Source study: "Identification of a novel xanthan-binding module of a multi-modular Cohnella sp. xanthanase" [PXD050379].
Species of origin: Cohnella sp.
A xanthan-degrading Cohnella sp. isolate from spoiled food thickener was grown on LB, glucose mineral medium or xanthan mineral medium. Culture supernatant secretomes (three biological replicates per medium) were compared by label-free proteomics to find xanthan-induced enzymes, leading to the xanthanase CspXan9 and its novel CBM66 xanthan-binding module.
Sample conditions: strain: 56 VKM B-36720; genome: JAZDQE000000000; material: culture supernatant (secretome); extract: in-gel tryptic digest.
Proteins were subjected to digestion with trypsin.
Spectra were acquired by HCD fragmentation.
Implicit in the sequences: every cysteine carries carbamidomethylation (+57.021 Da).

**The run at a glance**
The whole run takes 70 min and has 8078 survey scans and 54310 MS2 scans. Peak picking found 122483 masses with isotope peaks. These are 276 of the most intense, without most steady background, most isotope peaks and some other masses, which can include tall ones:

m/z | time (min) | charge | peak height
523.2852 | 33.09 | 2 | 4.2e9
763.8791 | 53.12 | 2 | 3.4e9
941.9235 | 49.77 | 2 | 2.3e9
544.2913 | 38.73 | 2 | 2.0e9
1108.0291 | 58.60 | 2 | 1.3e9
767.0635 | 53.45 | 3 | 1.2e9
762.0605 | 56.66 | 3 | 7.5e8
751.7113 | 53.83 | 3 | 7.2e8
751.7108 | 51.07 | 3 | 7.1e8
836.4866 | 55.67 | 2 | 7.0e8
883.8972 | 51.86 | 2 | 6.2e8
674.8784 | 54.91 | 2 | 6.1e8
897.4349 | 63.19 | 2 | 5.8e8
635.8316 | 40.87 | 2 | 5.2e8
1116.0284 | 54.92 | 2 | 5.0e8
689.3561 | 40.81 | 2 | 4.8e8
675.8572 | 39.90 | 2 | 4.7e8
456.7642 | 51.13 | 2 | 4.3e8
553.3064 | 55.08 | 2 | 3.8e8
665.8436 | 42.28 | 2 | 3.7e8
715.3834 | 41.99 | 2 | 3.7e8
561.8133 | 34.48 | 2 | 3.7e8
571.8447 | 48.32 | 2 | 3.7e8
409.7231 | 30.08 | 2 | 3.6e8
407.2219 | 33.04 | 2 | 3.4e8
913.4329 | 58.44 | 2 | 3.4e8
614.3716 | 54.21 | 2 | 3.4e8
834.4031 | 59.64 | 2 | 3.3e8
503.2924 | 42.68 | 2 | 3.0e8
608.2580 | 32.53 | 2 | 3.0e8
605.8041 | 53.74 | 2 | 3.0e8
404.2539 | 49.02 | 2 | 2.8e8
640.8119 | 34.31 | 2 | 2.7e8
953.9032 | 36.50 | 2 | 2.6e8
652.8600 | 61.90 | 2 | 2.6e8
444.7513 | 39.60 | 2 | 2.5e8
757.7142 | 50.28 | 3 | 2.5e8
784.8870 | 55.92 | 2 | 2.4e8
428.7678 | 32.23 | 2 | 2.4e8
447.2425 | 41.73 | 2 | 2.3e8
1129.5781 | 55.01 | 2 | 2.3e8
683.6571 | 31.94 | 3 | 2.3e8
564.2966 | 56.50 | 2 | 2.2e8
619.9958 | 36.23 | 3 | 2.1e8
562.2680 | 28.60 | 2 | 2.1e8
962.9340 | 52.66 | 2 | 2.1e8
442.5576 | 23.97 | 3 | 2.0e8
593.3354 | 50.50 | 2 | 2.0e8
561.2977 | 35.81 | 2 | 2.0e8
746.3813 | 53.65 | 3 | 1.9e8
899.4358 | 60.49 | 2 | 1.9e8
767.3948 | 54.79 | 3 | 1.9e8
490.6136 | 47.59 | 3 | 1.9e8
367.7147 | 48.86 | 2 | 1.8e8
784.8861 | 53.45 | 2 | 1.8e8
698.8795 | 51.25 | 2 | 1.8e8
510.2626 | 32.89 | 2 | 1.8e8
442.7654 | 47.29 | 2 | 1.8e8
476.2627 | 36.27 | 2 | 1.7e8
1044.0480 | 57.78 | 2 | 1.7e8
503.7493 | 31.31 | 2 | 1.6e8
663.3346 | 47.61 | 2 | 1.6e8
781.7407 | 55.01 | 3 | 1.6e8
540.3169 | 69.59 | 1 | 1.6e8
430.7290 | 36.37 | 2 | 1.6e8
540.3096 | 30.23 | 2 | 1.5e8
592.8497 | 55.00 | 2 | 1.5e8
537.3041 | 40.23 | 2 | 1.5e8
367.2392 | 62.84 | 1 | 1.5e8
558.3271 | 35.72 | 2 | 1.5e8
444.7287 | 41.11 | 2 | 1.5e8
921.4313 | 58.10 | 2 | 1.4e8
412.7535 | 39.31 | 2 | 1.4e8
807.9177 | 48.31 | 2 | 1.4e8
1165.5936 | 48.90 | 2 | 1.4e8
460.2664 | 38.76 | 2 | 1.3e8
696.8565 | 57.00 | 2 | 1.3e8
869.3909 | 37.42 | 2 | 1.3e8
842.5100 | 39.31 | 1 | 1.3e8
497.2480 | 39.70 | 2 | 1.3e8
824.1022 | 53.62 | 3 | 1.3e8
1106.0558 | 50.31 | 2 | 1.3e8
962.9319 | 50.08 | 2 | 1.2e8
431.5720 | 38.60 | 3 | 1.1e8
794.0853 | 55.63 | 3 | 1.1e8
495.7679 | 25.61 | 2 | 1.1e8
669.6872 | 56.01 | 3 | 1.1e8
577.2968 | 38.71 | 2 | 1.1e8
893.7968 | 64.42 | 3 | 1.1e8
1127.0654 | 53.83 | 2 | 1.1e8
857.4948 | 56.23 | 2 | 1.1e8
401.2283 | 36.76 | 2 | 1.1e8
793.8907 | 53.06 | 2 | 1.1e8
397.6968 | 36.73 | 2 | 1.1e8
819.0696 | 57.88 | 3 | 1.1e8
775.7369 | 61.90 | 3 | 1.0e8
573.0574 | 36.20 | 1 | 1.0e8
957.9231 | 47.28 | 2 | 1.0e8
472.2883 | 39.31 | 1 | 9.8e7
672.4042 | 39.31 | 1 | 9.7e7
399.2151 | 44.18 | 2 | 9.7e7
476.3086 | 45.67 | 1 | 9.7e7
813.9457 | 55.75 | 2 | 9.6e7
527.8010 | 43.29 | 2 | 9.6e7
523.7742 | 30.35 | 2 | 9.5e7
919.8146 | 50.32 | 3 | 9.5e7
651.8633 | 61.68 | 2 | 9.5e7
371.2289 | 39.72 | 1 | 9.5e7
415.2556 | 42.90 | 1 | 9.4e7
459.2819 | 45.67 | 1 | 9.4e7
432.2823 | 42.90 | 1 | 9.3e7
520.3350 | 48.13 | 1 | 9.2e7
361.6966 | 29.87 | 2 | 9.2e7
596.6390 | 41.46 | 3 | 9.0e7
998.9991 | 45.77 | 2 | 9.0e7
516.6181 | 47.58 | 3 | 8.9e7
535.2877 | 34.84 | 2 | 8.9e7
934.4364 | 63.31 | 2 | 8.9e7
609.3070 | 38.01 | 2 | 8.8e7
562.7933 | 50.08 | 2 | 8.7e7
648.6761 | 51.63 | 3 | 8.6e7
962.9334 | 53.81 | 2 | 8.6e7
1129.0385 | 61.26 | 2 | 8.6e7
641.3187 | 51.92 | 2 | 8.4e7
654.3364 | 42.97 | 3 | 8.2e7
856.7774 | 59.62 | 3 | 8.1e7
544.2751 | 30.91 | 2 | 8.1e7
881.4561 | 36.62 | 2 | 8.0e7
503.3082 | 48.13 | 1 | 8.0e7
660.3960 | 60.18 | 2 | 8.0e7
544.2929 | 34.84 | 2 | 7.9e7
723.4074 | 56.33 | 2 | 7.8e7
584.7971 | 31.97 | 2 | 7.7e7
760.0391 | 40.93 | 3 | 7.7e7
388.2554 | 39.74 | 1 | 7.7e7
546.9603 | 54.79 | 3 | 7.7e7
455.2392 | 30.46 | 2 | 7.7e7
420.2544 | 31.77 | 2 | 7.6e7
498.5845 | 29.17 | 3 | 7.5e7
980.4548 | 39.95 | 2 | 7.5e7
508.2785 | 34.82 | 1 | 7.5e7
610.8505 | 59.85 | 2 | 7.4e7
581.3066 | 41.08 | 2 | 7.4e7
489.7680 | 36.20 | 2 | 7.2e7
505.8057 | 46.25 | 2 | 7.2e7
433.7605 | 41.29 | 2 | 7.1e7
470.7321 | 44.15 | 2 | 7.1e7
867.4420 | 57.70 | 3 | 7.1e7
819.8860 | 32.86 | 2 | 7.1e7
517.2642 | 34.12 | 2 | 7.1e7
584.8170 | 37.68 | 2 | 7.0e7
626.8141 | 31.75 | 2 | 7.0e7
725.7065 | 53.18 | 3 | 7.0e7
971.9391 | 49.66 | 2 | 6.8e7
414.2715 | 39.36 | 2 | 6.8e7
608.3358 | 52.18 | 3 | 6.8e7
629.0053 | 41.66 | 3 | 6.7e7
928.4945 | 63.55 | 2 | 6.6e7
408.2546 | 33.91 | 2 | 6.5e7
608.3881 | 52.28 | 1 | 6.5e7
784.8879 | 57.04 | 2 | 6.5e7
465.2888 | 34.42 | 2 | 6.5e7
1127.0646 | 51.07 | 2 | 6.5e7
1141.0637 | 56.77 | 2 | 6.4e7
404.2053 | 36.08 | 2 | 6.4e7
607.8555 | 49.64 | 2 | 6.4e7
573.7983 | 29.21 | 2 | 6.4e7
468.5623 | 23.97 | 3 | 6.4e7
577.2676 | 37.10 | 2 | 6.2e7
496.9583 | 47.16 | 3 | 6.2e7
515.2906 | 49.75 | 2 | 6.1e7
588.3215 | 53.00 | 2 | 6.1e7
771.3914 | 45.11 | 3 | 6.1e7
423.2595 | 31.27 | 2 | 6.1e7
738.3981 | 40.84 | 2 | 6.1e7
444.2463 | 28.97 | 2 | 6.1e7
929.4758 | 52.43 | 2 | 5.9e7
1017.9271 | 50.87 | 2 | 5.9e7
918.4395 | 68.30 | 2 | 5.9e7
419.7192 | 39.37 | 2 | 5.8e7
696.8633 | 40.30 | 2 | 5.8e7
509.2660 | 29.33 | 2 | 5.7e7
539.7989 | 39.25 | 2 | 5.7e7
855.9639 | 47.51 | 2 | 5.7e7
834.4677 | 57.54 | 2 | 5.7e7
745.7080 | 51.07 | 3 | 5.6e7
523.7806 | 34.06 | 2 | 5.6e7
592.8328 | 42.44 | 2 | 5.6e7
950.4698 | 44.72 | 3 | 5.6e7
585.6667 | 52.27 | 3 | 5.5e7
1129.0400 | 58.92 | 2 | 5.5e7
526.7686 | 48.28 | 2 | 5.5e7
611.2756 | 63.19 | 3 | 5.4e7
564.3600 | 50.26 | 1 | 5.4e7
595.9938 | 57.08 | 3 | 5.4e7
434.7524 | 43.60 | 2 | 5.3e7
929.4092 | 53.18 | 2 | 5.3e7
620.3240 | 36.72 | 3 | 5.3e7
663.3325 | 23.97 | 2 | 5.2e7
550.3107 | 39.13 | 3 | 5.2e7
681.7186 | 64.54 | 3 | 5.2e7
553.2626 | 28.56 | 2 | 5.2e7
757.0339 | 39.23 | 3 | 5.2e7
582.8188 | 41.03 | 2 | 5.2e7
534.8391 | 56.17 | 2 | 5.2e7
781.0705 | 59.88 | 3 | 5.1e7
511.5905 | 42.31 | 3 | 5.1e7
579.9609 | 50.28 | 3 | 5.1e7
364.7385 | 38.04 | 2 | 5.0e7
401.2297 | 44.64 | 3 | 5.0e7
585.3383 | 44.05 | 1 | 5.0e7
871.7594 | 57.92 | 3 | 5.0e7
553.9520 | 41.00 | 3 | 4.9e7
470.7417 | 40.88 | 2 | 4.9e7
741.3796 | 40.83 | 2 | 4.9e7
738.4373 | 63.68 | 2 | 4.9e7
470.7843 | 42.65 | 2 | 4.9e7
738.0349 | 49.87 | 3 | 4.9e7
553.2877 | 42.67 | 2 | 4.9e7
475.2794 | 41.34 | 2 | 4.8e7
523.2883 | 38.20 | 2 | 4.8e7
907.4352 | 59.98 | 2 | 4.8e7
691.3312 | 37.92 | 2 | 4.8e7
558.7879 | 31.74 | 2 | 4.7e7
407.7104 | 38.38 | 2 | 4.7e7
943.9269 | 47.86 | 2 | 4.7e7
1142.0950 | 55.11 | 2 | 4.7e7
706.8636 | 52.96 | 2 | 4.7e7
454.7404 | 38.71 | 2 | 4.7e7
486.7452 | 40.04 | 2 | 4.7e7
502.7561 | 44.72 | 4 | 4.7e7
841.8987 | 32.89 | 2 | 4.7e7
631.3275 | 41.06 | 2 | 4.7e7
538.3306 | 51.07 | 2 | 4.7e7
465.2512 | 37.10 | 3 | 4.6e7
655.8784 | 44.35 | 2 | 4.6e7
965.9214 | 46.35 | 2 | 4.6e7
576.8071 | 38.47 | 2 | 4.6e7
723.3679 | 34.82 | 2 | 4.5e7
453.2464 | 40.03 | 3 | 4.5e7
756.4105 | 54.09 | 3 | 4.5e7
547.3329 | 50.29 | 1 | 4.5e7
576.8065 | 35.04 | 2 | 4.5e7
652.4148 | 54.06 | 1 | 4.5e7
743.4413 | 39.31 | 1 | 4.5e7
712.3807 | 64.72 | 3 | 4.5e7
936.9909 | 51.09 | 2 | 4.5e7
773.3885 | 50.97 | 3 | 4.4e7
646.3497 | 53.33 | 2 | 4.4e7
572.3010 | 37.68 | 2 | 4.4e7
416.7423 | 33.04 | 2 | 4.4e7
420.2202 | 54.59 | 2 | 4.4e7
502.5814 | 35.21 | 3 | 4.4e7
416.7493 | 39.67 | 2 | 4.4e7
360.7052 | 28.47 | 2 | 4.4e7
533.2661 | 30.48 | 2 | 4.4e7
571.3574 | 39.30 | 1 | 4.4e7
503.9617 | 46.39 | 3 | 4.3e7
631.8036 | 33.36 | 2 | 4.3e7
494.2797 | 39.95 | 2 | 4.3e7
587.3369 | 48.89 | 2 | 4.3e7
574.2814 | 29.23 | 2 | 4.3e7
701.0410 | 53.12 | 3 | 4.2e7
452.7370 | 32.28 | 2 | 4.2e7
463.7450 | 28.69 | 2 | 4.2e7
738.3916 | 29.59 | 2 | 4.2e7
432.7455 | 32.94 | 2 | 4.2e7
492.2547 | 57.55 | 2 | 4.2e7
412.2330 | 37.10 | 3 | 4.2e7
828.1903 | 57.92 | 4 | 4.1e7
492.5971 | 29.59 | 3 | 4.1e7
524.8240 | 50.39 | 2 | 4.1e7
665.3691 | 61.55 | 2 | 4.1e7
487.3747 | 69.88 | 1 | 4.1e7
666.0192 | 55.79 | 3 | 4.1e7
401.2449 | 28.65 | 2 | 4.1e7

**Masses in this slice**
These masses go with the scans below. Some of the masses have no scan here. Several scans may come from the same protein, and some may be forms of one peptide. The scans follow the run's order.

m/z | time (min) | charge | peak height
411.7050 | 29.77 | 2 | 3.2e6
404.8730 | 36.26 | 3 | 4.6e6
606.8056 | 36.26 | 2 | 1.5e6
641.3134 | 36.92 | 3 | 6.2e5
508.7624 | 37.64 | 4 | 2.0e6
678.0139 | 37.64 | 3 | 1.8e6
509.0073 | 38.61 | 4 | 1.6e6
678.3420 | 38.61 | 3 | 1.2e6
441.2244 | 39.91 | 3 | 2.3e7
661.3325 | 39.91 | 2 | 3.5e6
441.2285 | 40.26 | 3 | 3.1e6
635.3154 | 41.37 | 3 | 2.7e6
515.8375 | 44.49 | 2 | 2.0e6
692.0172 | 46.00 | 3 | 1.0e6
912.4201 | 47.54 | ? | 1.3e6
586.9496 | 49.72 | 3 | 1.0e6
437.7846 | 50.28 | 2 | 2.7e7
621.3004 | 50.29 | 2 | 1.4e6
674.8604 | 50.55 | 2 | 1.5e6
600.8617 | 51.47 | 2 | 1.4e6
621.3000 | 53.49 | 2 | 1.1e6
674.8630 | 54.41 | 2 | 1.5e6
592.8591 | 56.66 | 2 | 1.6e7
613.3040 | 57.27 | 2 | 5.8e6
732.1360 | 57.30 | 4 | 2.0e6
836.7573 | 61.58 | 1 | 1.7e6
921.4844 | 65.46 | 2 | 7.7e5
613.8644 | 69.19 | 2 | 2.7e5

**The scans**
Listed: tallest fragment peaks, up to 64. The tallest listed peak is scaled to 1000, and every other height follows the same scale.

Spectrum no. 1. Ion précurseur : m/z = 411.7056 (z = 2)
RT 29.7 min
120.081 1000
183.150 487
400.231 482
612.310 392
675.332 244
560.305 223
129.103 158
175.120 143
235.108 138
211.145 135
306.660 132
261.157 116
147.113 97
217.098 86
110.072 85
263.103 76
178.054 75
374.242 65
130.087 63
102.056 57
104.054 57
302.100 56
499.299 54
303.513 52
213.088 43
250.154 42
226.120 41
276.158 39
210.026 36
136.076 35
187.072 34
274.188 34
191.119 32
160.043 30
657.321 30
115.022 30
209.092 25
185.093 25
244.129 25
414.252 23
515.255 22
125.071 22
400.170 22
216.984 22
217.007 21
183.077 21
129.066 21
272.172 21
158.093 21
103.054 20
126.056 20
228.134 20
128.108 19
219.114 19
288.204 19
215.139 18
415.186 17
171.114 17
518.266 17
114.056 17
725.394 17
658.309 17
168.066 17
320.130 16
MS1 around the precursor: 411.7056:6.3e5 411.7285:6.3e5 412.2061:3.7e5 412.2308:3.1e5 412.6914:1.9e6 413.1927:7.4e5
Shortlist:
  FDGELNK: secure
Ion assignments: 102.056 immonium E, 120.081 immonium F, 129.103 y1-H2O, 130.087 y1-NH3, 147.113 y1, 235.108 a2, 244.129 y2-NH3, 261.157 y2, 263.103 b2, 302.100 DGE internal, 374.242 y3, 415.186 DGEL internal, 560.305 y5, 657.321 y6-H2O, 658.309 y6-NH3, 675.332 y6

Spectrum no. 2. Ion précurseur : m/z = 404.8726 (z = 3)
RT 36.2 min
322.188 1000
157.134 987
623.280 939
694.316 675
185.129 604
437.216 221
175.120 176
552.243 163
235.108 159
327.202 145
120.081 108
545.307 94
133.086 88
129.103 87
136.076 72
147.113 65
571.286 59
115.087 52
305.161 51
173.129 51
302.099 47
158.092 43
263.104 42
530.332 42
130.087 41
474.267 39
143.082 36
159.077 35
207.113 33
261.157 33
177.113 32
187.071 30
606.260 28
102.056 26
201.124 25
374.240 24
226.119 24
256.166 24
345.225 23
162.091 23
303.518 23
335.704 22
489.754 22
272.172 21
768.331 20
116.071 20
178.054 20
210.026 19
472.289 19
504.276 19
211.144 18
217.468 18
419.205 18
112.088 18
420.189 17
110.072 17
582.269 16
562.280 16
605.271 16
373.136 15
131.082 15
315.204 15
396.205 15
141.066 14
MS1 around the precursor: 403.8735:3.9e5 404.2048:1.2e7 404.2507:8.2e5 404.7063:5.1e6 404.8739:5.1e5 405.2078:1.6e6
Relative to scan 1, the neutral mass is about 390.20 Da heavier. Shared peaks include scan 1's y1, y2 and y3.
Shortlist:
  AYRFDGELNK: probable
Ion assignments: 102.056 immonium E, 112.088 immonium R-NH3, 120.081 immonium F, 129.103 y1-H2O, 130.087 y1-NH3, 131.082 y2 2+, 136.076 immonium Y, 147.113 y1, 207.113 a2, 235.108 b2, 261.157 y2, 374.240 y3, 420.189 b7 2+, 489.754 y8 2+, 562.280 y9-H2O 2+, 571.286 y9 2+

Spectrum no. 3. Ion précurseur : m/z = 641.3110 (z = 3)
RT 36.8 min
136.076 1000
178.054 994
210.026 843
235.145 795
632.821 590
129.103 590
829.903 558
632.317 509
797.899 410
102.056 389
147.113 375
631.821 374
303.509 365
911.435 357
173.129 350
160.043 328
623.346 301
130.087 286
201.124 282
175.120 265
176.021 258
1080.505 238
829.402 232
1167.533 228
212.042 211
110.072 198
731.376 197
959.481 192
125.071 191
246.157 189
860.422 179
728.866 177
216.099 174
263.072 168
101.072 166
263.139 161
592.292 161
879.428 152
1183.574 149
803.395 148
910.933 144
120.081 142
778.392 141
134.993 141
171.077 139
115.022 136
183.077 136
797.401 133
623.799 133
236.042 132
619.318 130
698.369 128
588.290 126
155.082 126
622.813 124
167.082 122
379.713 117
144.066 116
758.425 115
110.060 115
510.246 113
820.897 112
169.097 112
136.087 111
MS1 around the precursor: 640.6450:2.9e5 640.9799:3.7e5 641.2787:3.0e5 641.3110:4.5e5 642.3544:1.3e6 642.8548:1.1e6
Shortlist:
  VYDM[Oxidation]IVSHGVEEQNGVK picked at isotope +2: secure
Ion assignments: 101.072 immonium Q, 102.056 immonium E, 110.072 immonium H, 129.103 y1-H2O, 130.087 y1-NH3, 136.076 immonium Y, 147.113 y1, 235.145 a2, 263.139 b2, 592.292 y11 2+, 619.318 prec-CH4SO 3+, 623.799 b11 2+, 632.821 y12-H2O 2+, 698.369 y13 2+, 797.401 y15-CH4SO 2+, 797.899 y15-CH4SO 2+ isotope, 803.395 y7, 820.897 y15-NH3 2+, 829.402 y15 2+, 829.903 y15 2+ isotope, 910.933 y16 2+, 911.435 y16 2+ isotope, 959.481 y9, 1183.574 y11

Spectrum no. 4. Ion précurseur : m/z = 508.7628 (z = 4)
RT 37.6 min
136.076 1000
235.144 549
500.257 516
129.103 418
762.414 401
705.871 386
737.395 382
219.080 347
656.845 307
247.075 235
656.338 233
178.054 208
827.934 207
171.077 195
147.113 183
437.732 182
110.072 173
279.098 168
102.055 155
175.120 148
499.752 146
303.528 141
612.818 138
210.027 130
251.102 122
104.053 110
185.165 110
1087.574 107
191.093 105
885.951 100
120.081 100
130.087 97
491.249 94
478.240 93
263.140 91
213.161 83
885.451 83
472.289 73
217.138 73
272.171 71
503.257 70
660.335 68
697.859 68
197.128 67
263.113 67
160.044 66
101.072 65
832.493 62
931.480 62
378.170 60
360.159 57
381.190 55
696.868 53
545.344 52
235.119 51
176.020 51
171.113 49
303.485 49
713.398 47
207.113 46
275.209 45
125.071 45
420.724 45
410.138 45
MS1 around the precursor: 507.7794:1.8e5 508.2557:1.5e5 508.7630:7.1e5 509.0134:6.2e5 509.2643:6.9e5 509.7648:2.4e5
Shortlist:
  VYDMIVSHGVEEQNGVKK: secure
Ion assignments: 101.072 immonium Q, 102.055 immonium E, 104.053 immonium M, 110.072 immonium H, 129.103 y1-H2O, 130.087 y1-NH3, 136.076 immonium Y, 147.113 y1, 185.165 IV-CO internal, 213.161 IV internal, 219.080 DM-CO internal, 235.144 a2, 247.075 DM internal, 251.102 YD-CO internal, 263.140 b2, 275.209 y2, 279.098 YD internal, 360.159 b3-H2O, 378.170 b3, 381.190 VSHG internal, 410.138 YDM internal, 545.344 y5, 612.818 y11 2+, 656.338 y12 2+, 656.845 y12 2+ isotope, 696.868 y13-H2O 2+, 705.871 y13 2+, 762.414 y14 2+, 827.934 y15 2+, 885.451 y16 2+, 885.951 y16 2+ isotope, 931.480 y8, 1087.574 y10

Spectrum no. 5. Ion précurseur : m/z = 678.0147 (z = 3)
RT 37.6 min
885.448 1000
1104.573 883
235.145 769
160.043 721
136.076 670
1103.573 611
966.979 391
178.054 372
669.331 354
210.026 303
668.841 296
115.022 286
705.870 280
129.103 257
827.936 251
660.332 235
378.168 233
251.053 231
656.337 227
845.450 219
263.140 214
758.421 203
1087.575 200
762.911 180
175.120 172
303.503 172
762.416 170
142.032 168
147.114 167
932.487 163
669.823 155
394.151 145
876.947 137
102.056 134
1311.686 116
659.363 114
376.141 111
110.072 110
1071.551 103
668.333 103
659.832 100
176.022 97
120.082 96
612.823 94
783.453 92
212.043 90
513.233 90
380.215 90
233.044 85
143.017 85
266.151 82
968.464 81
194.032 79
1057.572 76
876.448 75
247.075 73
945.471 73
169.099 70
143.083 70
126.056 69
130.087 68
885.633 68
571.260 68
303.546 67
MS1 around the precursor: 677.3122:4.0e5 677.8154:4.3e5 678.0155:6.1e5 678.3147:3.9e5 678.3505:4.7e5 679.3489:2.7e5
Same neutral mass as scan 4, at another charge and at about the same time. Shared peaks include scan 4's y1, y10, y11 2+, y12 2+, y13 2+, y14 2+, y15 2+ and y16 2+.
Shortlist:
  VYDMIVSHGVEEQNGVKK: secure
Ion assignments: 102.056 immonium E, 110.072 immonium H, 129.103 y1-H2O, 130.087 y1-NH3, 136.076 immonium Y, 147.114 y1, 235.145 a2, 263.140 b2, 378.168 b3, 612.823 y11 2+, 656.337 y12 2+, 705.870 y13 2+, 762.416 y14 2+, 762.911 y14 2+ isotope, 827.936 y15 2+, 876.448 y16-H2O 2+, 876.947 y16-NH3 2+, 885.448 y16 2+, 966.979 y17 2+, 1087.575 y10

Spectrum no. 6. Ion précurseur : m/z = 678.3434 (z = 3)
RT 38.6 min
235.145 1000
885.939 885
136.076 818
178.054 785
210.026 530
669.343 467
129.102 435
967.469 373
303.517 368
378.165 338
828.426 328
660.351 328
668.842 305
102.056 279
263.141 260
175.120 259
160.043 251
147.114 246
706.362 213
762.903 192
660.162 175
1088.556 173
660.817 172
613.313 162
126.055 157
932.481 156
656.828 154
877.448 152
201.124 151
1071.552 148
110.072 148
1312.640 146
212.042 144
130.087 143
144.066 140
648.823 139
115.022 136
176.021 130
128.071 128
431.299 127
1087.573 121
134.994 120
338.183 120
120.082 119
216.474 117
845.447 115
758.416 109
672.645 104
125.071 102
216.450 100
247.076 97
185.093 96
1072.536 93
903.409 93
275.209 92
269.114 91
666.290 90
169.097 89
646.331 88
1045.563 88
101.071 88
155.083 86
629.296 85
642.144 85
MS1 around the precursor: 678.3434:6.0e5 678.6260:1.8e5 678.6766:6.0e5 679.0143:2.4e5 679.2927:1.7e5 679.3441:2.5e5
Compared with scan 5, the neutral mass is about 0.99 Da heavier. The peaks in common include that scan's b2, b3 and y1. Shifted by that mass, divided by the ion's charge: that scan's y10 to 1088.556, y11 2+ to 613.313, y12 2+ to 656.828, y13 2+ to 706.362, y14 2+ to 762.903.
Shortlist:
  VYDMIVSHGVEEQN[Deamidated]GVKK: probable
Ion assignments: 101.071 immonium Q, 102.056 immonium E, 110.072 immonium H, 129.102 y1-H2O, 130.087 y1-NH3, 136.076 immonium Y, 147.114 y1, 235.145 a2, 247.076 DM internal, 263.141 b2, 275.209 y2, 378.165 b3, 431.299 y4, 613.313 y11 2+, 656.828 y12 2+, 706.362 y13 2+, 762.903 y14 2+, 828.426 y15 2+, 885.939 y16 2+, 932.481 y8, 967.469 y17 2+, 1088.556 y10, 1312.640 y12

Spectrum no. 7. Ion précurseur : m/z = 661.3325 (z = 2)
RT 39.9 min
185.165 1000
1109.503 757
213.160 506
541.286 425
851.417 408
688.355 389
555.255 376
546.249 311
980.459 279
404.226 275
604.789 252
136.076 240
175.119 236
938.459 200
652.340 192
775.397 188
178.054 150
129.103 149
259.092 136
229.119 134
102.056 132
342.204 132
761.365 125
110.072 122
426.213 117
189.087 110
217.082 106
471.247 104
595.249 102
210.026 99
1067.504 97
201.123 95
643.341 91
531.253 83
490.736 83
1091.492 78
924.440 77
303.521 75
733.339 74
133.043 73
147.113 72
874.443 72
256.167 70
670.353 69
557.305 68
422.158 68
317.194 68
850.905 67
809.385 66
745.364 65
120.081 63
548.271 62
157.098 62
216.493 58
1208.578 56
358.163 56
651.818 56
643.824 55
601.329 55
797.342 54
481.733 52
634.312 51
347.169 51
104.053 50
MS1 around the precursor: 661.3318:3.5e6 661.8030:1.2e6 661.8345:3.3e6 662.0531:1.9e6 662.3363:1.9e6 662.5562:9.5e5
Shortlist:
  LVEEYFHSAAR: secure
Ion assignments: 102.056 immonium E, 110.072 immonium H, 120.081 immonium F, 136.076 immonium Y, 175.119 y1, 185.165 a2, 201.123 VE-CO internal, 213.160 b2, 229.119 VE internal, 259.092 EE internal, 317.194 y3, 342.204 b3, 358.163 VEE internal, 404.226 y4, 422.158 EEY internal, 426.213 y7 2+, 471.247 b4, 481.733 y8-H2O 2+, 490.736 y8 2+, 541.286 y5, 546.249 y9-H2O 2+, 555.255 y9 2+, 604.789 y10 2+, 634.312 b5, 688.355 y6, 851.417 y7, 980.459 y8, 1091.492 y9-H2O, 1109.503 y9, 1208.578 y10
Probably co-isolated: RLETTCIYVTHDQTEAMTM[Oxidation]GDR, charge 4, m/z 661.80; its peaks: 347.169 y3, 595.249 y5, 601.329 b5, 761.365 b6, 874.443 b7

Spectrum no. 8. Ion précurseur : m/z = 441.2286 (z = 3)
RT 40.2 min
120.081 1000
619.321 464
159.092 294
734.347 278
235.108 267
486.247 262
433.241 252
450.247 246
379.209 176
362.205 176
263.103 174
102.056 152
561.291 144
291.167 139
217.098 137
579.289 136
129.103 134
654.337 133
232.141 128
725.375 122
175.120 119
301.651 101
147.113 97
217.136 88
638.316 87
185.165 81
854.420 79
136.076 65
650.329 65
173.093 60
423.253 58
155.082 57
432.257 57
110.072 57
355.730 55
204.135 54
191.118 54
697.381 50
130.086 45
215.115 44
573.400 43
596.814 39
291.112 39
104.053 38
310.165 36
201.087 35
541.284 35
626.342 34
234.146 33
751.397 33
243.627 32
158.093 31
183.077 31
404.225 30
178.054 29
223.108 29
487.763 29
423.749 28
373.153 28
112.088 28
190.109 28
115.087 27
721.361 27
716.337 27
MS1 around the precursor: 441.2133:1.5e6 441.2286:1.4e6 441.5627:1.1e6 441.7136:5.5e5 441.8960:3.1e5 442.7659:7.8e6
Shortlist:
  LVEEYFHSAAR: uncertain
  EMLRGGVLM[Oxidation]DGK: outside chance
The evidence is split between these peptides.
Ion assignments (best match): 102.056 immonium E, 110.072 immonium H, 112.088 immonium R-NH3, 120.081 immonium F, 136.076 immonium Y, 158.093 y1-NH3, 175.120 y1, 185.165 a2, 404.225 y4, 541.284 y5

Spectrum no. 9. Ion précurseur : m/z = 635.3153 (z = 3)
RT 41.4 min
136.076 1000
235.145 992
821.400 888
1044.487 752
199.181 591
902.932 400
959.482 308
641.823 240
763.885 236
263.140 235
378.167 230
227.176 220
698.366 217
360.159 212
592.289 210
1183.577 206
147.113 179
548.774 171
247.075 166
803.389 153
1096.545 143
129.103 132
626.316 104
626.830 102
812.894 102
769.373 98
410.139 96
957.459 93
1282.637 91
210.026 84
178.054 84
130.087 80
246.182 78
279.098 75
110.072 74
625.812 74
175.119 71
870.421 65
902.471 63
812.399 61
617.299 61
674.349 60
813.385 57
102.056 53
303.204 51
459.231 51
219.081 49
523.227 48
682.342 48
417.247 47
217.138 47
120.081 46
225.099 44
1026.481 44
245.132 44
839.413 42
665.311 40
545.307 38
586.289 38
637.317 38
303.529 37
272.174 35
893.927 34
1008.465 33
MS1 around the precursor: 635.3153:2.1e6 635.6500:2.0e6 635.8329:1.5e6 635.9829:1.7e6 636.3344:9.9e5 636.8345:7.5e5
Relative to scan 4, the neutral mass is about 128.10 Da lighter. Shared peaks include scan 4's b2, b3 and y1. Shifted by that mass, divided by the ion's charge: that scan's y5 to 417.247 (y4 here), y8 to 803.389 (y7 here), y10 to 959.482 (y9 here), y11 2+ to 548.774 (y10 2+ here), y12 2+ to 592.289 (y11 2+ here).
Shortlist:
  VYDMIVSHGVEEQNGVK: secure
Ion assignments: 102.056 immonium E, 110.072 immonium H, 129.103 y1-H2O, 130.087 y1-NH3, 136.076 immonium Y, 147.113 y1, 219.081 DM-CO internal, 225.099 SH internal, 235.145 a2, 245.132 b2-H2O, 246.182 y2, 247.075 DM internal, 263.140 b2, 279.098 YD internal, 303.204 y3, 360.159 b3-H2O, 378.167 b3, 410.139 YDM internal, 417.247 y4, 459.231 DMIV internal, 523.227 YDMI internal, 545.307 y5, 548.774 y10 2+, 592.289 y11 2+, 641.823 y12 2+, 674.349 y6, 698.366 y13 2+, 763.885 y14 2+, 803.389 y7, 812.399 y15-H2O 2+, 812.894 y15-NH3 2+, 821.400 y15 2+, 893.927 y16-H2O 2+, 902.932 y16 2+, 959.482 y9, 1096.545 y10, 1183.577 y11, 1282.637 y12

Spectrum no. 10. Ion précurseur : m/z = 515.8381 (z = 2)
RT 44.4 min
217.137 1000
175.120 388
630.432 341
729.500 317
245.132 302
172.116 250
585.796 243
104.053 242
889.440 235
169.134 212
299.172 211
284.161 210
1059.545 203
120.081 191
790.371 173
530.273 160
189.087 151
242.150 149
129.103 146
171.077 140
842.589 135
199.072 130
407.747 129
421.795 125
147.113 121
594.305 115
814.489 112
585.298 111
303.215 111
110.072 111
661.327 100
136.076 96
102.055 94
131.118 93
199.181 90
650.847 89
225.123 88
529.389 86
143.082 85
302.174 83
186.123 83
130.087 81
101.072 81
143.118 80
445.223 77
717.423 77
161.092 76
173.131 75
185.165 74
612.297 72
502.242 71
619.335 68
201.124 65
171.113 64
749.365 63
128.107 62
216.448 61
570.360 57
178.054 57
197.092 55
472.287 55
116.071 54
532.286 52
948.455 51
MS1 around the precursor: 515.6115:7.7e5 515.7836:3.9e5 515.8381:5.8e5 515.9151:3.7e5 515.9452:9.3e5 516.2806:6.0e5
Shortlist:
  STIVTLLKR: secure
Ion assignments: 161.092 a2, 171.077 b2-H2O, 175.120 y1, 189.087 b2, 284.161 b3-H2O, 302.174 b3, 303.215 y2, 421.795 y7 2+, 529.389 y4, 630.432 y5, 729.500 y6, 842.589 y7

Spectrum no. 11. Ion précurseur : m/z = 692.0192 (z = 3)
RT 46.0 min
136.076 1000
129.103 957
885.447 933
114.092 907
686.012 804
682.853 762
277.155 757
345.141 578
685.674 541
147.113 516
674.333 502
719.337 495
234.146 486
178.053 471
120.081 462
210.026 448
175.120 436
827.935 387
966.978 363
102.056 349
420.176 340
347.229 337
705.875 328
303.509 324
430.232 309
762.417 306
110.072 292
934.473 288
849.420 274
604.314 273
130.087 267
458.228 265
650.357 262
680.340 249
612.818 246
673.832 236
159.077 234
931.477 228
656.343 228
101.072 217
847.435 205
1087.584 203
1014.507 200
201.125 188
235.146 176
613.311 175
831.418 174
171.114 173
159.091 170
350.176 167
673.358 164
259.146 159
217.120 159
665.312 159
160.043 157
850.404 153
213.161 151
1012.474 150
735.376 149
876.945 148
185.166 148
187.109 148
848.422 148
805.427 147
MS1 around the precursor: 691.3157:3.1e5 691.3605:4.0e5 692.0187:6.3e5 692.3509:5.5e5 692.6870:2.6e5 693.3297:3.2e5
Relative to scan 5, this peptide measures about 42.01 Da heavier. Shared peaks include scan 5's y10, y11 2+, y12 2+, y13 2+, y14 2+, y15 2+, y16 2+ and y17 2+. Shifted by that mass: that scan's b3 to 420.176.
Shortlist:
  [Acetyl]-VYDMIVSHGVEEQNGVKK: favoured
Ion assignments: 101.072 immonium Q, 102.056 immonium E, 110.072 immonium H, 114.092 a1, 129.103 y1-H2O, 130.087 y1-NH3, 136.076 immonium Y, 147.113 y1, 185.166 IV-CO internal, 187.109 VS internal, 213.161 IV internal, 277.155 a2, 420.176 b3, 604.314 y11-NH3 2+, 612.818 y11 2+, 656.343 y12 2+, 686.012 prec-H2O 3+, 705.875 y13 2+, 762.417 y14 2+, 827.935 y15 2+, 850.404 b7, 876.945 y16-NH3 2+, 885.447 y16 2+, 931.477 y8, 966.978 y17 2+, 1087.584 y10

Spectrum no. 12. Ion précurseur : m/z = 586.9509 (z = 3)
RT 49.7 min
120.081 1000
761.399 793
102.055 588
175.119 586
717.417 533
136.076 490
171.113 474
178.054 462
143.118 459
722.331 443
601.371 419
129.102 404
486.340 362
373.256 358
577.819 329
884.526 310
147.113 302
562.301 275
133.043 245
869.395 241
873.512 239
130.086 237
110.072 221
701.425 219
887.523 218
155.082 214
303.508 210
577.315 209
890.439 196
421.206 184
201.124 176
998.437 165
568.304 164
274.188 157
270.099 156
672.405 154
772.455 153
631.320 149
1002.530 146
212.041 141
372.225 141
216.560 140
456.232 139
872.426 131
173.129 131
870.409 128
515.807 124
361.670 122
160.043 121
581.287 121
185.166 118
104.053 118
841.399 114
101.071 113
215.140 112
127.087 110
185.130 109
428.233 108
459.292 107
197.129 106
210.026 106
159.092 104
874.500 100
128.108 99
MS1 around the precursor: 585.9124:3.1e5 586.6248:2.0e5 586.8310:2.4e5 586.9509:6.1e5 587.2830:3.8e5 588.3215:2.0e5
Shortlist:
  YRIECFECDIVVR: secure
Ion assignments: 102.055 immonium E, 120.081 immonium F, 133.043 immonium C(cam), 136.076 immonium Y, 175.119 y1, 274.188 y2, 361.670 b5 2+, 373.256 y3, 486.340 y4, 562.301 b4, 601.371 y5, 722.331 b5, 761.399 y6, 841.399 a6, 869.395 b6, 872.426 y7-H2O, 890.439 y7, 998.437 b7

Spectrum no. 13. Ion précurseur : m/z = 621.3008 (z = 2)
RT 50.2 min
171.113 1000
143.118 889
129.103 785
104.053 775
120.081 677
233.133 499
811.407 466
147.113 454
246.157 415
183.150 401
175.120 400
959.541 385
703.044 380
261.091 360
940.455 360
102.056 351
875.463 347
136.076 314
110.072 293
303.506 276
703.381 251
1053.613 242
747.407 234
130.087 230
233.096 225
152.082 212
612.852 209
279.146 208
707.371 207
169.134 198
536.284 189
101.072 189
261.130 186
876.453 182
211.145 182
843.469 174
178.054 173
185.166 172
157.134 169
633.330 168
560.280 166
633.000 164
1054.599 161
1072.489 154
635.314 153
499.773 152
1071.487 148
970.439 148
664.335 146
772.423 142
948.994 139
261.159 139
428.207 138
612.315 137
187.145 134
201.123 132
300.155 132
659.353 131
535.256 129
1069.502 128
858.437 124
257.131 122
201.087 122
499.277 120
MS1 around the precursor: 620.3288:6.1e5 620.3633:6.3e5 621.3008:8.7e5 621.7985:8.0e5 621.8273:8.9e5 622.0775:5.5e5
Shortlist:
  GLMEFQEM[Oxidation]LK: secure
Ion assignments: 101.072 immonium Q, 102.056 immonium E, 104.053 immonium M, 120.081 immonium F, 129.103 y1-H2O, 130.087 y1-NH3, 143.118 a2, 147.113 y1, 171.113 b2, 664.335 y5, 747.407 y6-CH4SO, 811.407 y6, 876.453 y7-CH4SO, 940.455 y7, 1071.487 y8, 1072.489 y8 isotope

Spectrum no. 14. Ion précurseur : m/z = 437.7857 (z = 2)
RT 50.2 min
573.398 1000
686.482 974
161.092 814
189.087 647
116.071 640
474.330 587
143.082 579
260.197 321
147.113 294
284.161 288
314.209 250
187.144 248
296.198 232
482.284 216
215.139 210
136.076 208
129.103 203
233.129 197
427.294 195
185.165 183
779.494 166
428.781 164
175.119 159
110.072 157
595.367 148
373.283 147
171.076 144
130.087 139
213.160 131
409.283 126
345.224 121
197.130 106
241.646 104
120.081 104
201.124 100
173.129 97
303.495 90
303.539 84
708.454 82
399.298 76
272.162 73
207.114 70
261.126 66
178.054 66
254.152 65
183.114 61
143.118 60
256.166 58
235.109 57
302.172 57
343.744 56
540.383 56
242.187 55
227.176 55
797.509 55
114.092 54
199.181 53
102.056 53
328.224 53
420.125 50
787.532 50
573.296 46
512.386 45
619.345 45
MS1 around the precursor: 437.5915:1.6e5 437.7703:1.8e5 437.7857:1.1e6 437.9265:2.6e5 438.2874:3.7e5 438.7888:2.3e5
Against scan 10, the neutral mass is about 156.10 Da lighter. Recurring here: that scan's b2 and b3. Shifted by that mass: scan 10's y2 to 147.113 (y1 here), y4 to 373.283 (y3 here), y5 to 474.330 (y4 here), y6 to 573.398 (y5 here), y7 to 686.482 (y6 here).
Shortlist:
  STIVTLLK: secure
Ion assignments: 129.103 y1-H2O, 130.087 y1-NH3, 147.113 y1, 161.092 a2, 171.076 b2-H2O, 173.129 VT-CO internal, 183.114 VT-H2O internal, 185.165 IV-CO internal, 187.144 TI-CO internal, 189.087 b2, 197.130 TI-H2O internal, 199.181 LL-CO internal, 201.124 VT internal, 213.160 IV internal, 215.139 TI internal, 227.176 LL internal, 242.187 y2-H2O, 260.197 y2, 284.161 b3-H2O, 296.198 TIV-H2O internal, 302.172 b3, 314.209 TIV internal, 328.224 TLL internal, 343.744 y6 2+, 373.283 y3, 427.294 IVTL internal, 428.781 prec-H2O 2+, 474.330 y4, 573.398 y5, 686.482 y6, 787.532 y7

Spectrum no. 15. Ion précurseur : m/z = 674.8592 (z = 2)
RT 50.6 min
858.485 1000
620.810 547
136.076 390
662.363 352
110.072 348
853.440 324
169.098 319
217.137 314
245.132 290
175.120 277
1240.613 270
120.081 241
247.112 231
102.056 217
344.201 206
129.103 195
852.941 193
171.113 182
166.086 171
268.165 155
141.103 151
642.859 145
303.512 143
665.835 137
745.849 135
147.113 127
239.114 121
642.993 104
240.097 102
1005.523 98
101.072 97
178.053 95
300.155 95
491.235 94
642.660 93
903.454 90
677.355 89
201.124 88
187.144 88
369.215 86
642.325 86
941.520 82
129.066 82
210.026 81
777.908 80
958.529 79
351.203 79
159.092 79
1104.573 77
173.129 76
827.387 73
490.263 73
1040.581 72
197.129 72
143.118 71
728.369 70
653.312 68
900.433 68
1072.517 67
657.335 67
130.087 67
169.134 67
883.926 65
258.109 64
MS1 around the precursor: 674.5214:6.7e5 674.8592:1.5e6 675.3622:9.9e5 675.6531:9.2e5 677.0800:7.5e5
Shortlist:
  MIVM[Oxidation]PVPYNLR: secure
Ion assignments: 136.076 immonium Y, 175.120 y1, 217.137 a2, 245.132 b2, 344.201 b3, 491.235 b4, 642.859 prec-CH4SO 2+, 662.363 y5, 858.485 y7, 941.520 y8-CH4SO, 1005.523 y8

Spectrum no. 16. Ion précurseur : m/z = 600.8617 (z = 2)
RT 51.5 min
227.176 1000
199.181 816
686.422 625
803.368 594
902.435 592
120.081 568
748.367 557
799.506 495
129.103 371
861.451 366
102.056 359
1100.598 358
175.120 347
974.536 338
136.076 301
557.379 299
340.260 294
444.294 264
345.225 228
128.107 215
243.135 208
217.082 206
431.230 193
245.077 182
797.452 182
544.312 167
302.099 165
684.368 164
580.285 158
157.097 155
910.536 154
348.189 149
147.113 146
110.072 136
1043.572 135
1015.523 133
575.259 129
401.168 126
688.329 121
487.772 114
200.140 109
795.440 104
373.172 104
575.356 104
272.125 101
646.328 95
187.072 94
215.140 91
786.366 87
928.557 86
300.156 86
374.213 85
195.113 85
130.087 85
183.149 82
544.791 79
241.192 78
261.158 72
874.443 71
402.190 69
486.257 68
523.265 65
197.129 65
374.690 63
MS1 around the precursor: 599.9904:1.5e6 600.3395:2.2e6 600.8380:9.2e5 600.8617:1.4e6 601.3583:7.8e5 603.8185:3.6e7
Shortlist:
  ILLLM[Oxidation]GPVSGGK: probable
Ion assignments: 129.103 y1-H2O, 130.087 y1-NH3, 147.113 y1, 199.181 a2, 227.176 b2, 261.158 y3, 340.260 b3, 348.189 y4, 374.213 LLM[Oxidation] internal, 374.690 y8 2+, 431.230 y9 2+, 487.772 y10 2+, 544.312 y6, 684.368 y8-CH4SO, 748.367 y8, 797.452 y9-CH4SO, 861.451 y9, 910.536 y10-CH4SO, 974.536 y10

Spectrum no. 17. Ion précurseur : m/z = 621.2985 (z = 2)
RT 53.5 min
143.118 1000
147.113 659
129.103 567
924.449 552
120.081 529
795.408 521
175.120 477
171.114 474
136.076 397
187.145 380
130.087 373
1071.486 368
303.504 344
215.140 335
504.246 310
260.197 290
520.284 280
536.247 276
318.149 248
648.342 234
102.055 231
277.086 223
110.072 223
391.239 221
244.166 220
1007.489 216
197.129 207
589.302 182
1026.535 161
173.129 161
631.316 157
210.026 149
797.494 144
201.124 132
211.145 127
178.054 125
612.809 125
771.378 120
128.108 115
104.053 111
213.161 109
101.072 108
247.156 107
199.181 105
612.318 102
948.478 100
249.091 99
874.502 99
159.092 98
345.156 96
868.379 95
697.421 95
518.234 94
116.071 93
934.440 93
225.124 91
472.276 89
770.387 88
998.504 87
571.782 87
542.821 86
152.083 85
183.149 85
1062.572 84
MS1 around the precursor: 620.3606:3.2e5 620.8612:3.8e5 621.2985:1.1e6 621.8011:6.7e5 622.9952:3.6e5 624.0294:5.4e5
The same precursor as scan 13, but 3 min later. A modification may sit on another residue here, which would move the fragments between the two sites. The peaks in common include that scan's b2, y1 and y8.
Shortlist:
  GLM[Oxidation]EFQEMLK: secure
Ion assignments: 101.072 immonium Q, 102.055 immonium E, 104.053 immonium M, 120.081 immonium F, 129.103 y1-H2O, 130.087 y1-NH3, 143.118 a2, 147.113 y1, 171.114 b2, 249.091 M[Oxidation]E-CO internal, 260.197 y2, 277.086 M[Oxidation]E internal, 318.149 b3, 391.239 y3, 504.246 y8-CH4SO 2+, 520.284 y4, 536.247 y8 2+, 589.302 prec-CH4SO 2+, 631.316 y5-NH3, 648.342 y5, 795.408 y6, 924.449 y7, 1007.489 y8-CH4SO, 1071.486 y8

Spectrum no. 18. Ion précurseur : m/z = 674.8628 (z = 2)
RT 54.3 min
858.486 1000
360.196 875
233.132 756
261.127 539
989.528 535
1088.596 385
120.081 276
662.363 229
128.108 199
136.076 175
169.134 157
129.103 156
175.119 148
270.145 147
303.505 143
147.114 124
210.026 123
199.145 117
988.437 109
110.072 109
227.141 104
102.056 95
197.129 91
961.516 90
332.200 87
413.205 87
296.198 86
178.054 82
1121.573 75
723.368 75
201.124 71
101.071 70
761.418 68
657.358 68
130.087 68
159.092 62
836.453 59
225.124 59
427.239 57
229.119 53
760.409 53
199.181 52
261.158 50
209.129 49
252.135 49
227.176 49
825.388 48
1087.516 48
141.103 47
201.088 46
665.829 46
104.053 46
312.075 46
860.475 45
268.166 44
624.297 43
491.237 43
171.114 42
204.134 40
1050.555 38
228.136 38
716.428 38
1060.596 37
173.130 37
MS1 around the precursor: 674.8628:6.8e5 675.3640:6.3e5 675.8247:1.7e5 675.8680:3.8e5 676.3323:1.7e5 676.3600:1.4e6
The same precursor as scan 15, but 4 min later. A modification may sit on another residue here, which would move the fragments between the two sites. The peaks in common include scan 15's b4, y1, y5 and y7.
Shortlist:
  M[Oxidation]IVMPVPYNLR: secure
Ion assignments: 104.053 immonium M, 136.076 immonium Y, 175.119 y1, 197.129 b2-CH4SO, 228.136 NL internal, 233.132 a2, 261.127 b2, 296.198 b3-CH4SO, 332.200 a3, 360.196 b3, 427.239 b4-CH4SO, 491.237 b4, 662.363 y5, 858.486 y7, 989.528 y8, 1088.596 y9

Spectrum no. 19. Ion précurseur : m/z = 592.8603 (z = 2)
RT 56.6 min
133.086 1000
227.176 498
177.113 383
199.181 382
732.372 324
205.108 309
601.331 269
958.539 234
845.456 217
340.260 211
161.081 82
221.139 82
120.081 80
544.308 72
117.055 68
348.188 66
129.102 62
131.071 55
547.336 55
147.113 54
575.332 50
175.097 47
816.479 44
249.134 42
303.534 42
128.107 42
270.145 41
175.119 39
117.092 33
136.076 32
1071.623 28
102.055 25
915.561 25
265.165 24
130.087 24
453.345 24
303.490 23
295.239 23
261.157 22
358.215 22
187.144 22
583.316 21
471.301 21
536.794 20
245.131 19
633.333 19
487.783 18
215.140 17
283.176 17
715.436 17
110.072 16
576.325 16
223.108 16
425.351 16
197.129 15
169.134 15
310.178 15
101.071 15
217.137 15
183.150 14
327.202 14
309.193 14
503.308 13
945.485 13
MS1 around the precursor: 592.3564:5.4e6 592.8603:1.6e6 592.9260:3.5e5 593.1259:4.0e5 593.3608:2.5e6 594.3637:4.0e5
Against scan 16, this peptide measures about 16.00 Da lighter. The peaks in common include that scan's b2, b3, y1, y3, y4 and y6. Moved by the same mass: that scan's y8 to 732.372, y9 to 845.456, y10 to 958.539.
Shortlist:
  ILLLMGPVSGGK: secure
Ion assignments: 129.102 y1-H2O, 130.087 y1-NH3, 147.113 y1, 169.134 PV-CO internal, 197.129 PV internal, 199.181 a2, 217.137 LM-CO internal, 227.176 b2, 245.131 LM internal, 261.157 y3, 340.260 b3, 348.188 y4, 358.215 LLM internal, 425.351 a4, 453.345 b4, 471.301 LLLM internal, 544.308 y6, 583.316 y7-H2O, 601.331 y7, 732.372 y8, 845.456 y9, 958.539 y10, 1071.623 y11

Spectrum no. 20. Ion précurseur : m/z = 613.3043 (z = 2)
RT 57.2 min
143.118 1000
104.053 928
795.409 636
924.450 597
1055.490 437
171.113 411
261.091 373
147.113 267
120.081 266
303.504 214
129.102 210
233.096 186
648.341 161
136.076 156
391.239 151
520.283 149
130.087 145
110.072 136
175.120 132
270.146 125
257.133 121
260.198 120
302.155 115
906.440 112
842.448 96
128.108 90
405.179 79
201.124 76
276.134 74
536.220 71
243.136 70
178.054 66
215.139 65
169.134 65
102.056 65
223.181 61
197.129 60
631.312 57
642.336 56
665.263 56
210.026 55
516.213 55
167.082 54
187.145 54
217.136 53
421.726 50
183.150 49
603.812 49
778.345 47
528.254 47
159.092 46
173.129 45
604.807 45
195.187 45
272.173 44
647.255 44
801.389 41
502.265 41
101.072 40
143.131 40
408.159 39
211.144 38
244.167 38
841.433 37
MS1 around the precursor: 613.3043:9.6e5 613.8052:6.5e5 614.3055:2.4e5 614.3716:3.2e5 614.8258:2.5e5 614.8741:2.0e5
Against scan 17, this peptide measures about 15.99 Da lighter. The peaks in common include that scan's b2, y1, y2, y3, y4, y5, y6 and y7. Shifted by that mass, divided by the ion's charge: that scan's b3 to 302.155, y8 to 1055.490, y8 2+ to 528.254.
Shortlist:
  GLMEFQEMLK: secure
Ion assignments: 101.072 immonium Q, 102.056 immonium E, 104.053 immonium M, 120.081 immonium F, 129.102 y1-H2O, 130.087 y1-NH3, 143.118 a2, 147.113 y1, 171.113 b2, 233.096 ME-CO internal, 260.198 y2, 261.091 ME internal, 276.134 FQ internal, 302.155 b3, 391.239 y3, 405.179 EFQ internal, 408.159 MEF internal, 502.265 y4-H2O, 520.283 y4, 528.254 y8 2+, 536.220 MEFQ internal, 631.312 y5-NH3, 648.341 y5, 795.409 y6, 906.440 y7-H2O, 924.450 y7, 1055.490 y8

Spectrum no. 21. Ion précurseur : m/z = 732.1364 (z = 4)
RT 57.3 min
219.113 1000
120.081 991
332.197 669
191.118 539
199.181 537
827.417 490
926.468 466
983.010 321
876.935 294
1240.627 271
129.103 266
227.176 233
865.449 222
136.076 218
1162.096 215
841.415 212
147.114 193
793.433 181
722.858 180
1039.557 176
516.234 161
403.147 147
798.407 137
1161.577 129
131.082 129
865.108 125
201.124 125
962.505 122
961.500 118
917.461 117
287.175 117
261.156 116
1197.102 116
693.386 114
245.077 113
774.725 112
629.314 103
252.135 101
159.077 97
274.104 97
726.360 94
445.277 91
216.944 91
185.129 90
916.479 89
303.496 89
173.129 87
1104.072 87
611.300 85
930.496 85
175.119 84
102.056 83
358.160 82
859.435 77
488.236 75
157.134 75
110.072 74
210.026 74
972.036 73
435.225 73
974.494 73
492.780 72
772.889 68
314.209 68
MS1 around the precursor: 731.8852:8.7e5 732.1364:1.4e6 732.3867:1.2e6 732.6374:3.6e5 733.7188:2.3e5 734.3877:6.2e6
Shortlist:
  FALISADELIVAHTNESEYKTFIANK picked at isotope +1: secure
Ion assignments: 102.056 immonium E, 110.072 immonium H, 120.081 immonium F, 129.103 y1-H2O, 131.082 y2 2+, 136.076 immonium Y, 147.114 y1, 157.134 AL-CO internal, 159.077 SA internal, 173.129 IS-CO internal, 185.129 AL internal, 191.118 a2, 199.181 LI-CO internal, 201.124 IS internal, 219.113 b2, 227.176 LI internal, 245.077 DE internal, 261.156 y2, 274.104 SAD internal, 314.209 LIS internal, 332.197 b3, 358.160 DEL internal, 403.147 SADE internal, 445.277 b4, 492.780 y8 2+, 693.386 y6, 772.889 y13 2+, 774.725 y20 3+, 798.407 y21 3+, 827.417 b22 3+, 841.415 y14 2+, 865.108 b23 3+, 865.449 b23 3+ isotope, 876.935 y15 2+, 917.461 y16-H2O 2+, 926.468 y16 2+, 974.494 y17-NH3 2+, 983.010 y17 2+, 1039.557 y18 2+, 1104.072 y19 2+, 1161.577 y20 2+, 1197.102 y21 2+, 1240.627 b22 2+

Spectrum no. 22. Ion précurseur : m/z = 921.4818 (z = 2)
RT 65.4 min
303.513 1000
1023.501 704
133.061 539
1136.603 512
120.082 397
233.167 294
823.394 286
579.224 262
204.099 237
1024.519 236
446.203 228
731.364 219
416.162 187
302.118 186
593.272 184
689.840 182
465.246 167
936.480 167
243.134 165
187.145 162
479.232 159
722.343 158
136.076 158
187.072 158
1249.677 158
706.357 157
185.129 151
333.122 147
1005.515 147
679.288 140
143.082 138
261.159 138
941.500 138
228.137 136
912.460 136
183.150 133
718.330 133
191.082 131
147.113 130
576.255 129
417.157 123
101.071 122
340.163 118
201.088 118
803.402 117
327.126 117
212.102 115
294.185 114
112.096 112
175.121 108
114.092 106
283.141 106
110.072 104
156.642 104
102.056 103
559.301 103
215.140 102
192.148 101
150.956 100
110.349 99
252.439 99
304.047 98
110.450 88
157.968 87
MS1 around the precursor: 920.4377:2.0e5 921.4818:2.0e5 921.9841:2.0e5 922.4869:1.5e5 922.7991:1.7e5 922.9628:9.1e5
Shortlist:
  FLW[Dioxidation]NLLSLTQEGNFK: probable
Ion assignments: 101.071 immonium Q, 102.056 immonium E, 120.082 immonium F, 147.113 y1, 233.167 a2, 261.159 b2, 294.185 y2, 446.203 LW[Dioxidation]N internal, 465.246 y4, 479.232 b3, 593.272 b4, 706.357 b5, 722.343 y6, 823.394 y7, 912.460 prec-H2O 2+, 936.480 y8, 1023.501 y9, 1136.603 y10, 1249.677 y11

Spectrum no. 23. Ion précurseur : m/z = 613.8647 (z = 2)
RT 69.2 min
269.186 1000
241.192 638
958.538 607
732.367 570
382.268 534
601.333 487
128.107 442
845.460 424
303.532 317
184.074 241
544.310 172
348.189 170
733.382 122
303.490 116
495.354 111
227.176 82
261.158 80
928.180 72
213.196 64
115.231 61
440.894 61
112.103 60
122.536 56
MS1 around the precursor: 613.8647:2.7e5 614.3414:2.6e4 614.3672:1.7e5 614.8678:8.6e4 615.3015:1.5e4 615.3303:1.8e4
Against scan 19, this peptide measures about 42.01 Da heavier. Shared peaks include scan 19's y3, y4, y6, y7, y8, y9 and y10. Shifted by that mass: that scan's b2 to 269.186, b3 to 382.268, b4 to 495.354.
Shortlist:
  [Acetyl]-ILLLMGPVSGGK: probable
Ion assignments: 128.107 a1, 227.176 LL internal, 241.192 a2, 261.158 y3, 269.186 b2, 348.189 y4, 382.268 b3, 495.354 b4, 544.310 y6, 601.333 y7, 732.367 y8, 845.460 y9, 958.538 y10

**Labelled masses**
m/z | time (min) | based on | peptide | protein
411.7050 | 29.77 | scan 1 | FDGELNK | PrkA family serine protein kinase (A0ABT6TCZ9)
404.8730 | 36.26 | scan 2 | AYRFDGELNK | PrkA family serine protein kinase (A0ABT6TCZ9)
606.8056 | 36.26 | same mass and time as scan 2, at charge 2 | AYRFDGELNK | PrkA family serine protein kinase (A0ABT6TCZ9)
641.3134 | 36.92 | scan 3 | VYDM[Oxidation]IVSHGVEEQNGVK picked at isotope +2 | PrkA family serine protein kinase (A0ABT6TCZ9)
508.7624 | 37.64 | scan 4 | VYDMIVSHGVEEQNGVKK | PrkA family serine protein kinase (A0ABT6TCZ9)
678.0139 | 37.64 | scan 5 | VYDMIVSHGVEEQNGVKK | PrkA family serine protein kinase (A0ABT6TCZ9)
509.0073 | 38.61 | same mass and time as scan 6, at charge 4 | VYDMIVSHGVEEQN[Deamidated]GVKK | PrkA family serine protein kinase (A0ABT6TCZ9)
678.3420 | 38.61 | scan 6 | VYDMIVSHGVEEQN[Deamidated]GVKK | PrkA family serine protein kinase (A0ABT6TCZ9)
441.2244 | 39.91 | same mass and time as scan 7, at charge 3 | LVEEYFHSAAR | PrkA family serine protein kinase (A0ABT6TCZ9)
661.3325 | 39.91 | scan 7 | LVEEYFHSAAR | PrkA family serine protein kinase (A0ABT6TCZ9)
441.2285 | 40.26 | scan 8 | LVEEYFHSAAR (only a guess) | PrkA family serine protein kinase (A0ABT6TCZ9), if the peptide is right
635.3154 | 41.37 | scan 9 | VYDMIVSHGVEEQNGVK | PrkA family serine protein kinase (A0ABT6TCZ9)
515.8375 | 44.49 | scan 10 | STIVTLLKR | PrkA family serine protein kinase (A0ABT6TCZ9)
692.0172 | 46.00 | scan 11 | [Acetyl]-VYDMIVSHGVEEQNGVKK (uncertain) | PrkA family serine protein kinase (A0ABT6TCZ9), if the peptide is right
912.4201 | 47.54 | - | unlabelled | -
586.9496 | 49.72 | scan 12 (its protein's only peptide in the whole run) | YRIECFECDIVVR | Uncharacterized protein (A0ABT6TL46) (rests on one peptide)
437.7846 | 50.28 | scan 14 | STIVTLLK | PrkA family serine protein kinase (A0ABT6TCZ9)
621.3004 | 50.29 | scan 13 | GLMEFQEM[Oxidation]LK | PrkA family serine protein kinase (A0ABT6TCZ9)
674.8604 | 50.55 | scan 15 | MIVM[Oxidation]PVPYNLR | PrkA family serine protein kinase (A0ABT6TCZ9)
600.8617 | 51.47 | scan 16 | ILLLM[Oxidation]GPVSGGK | PrkA family serine protein kinase (A0ABT6TCZ9)
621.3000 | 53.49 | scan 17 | GLM[Oxidation]EFQEMLK | PrkA family serine protein kinase (A0ABT6TCZ9)
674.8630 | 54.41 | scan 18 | M[Oxidation]IVMPVPYNLR | PrkA family serine protein kinase (A0ABT6TCZ9)
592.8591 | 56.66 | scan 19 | ILLLMGPVSGGK | PrkA family serine protein kinase (A0ABT6TCZ9)
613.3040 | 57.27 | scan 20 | GLMEFQEMLK | PrkA family serine protein kinase (A0ABT6TCZ9)
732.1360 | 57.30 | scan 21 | FALISADELIVAHTNESEYKTFIANK picked at isotope +1 | PrkA family serine protein kinase (A0ABT6TCZ9)
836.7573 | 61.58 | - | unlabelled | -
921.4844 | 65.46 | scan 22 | FLW[Dioxidation]NLLSLTQEGNFK | PrkA family serine protein kinase (A0ABT6TCZ9)
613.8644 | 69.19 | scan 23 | [Acetyl]-ILLLMGPVSGGK | PrkA family serine protein kinase (A0ABT6TCZ9)

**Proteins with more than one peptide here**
- Scans 1, 2, 3, 4, 5, 6, 7, 9, 10, 13, 14, 15, 16, 17, 18, 19, 20, 21, 22 and 23: 12 peptides of PrkA family serine protein kinase (KB449_06955, A0ABT6TCZ9, Cohnella hashimotonis). These scans cover residues 44-61, 79-89, 97-117, 236-245, 249-258, 263-277, 281-306 and 315-325 of its 631 residues. Scans 8 and 11 may belong here too.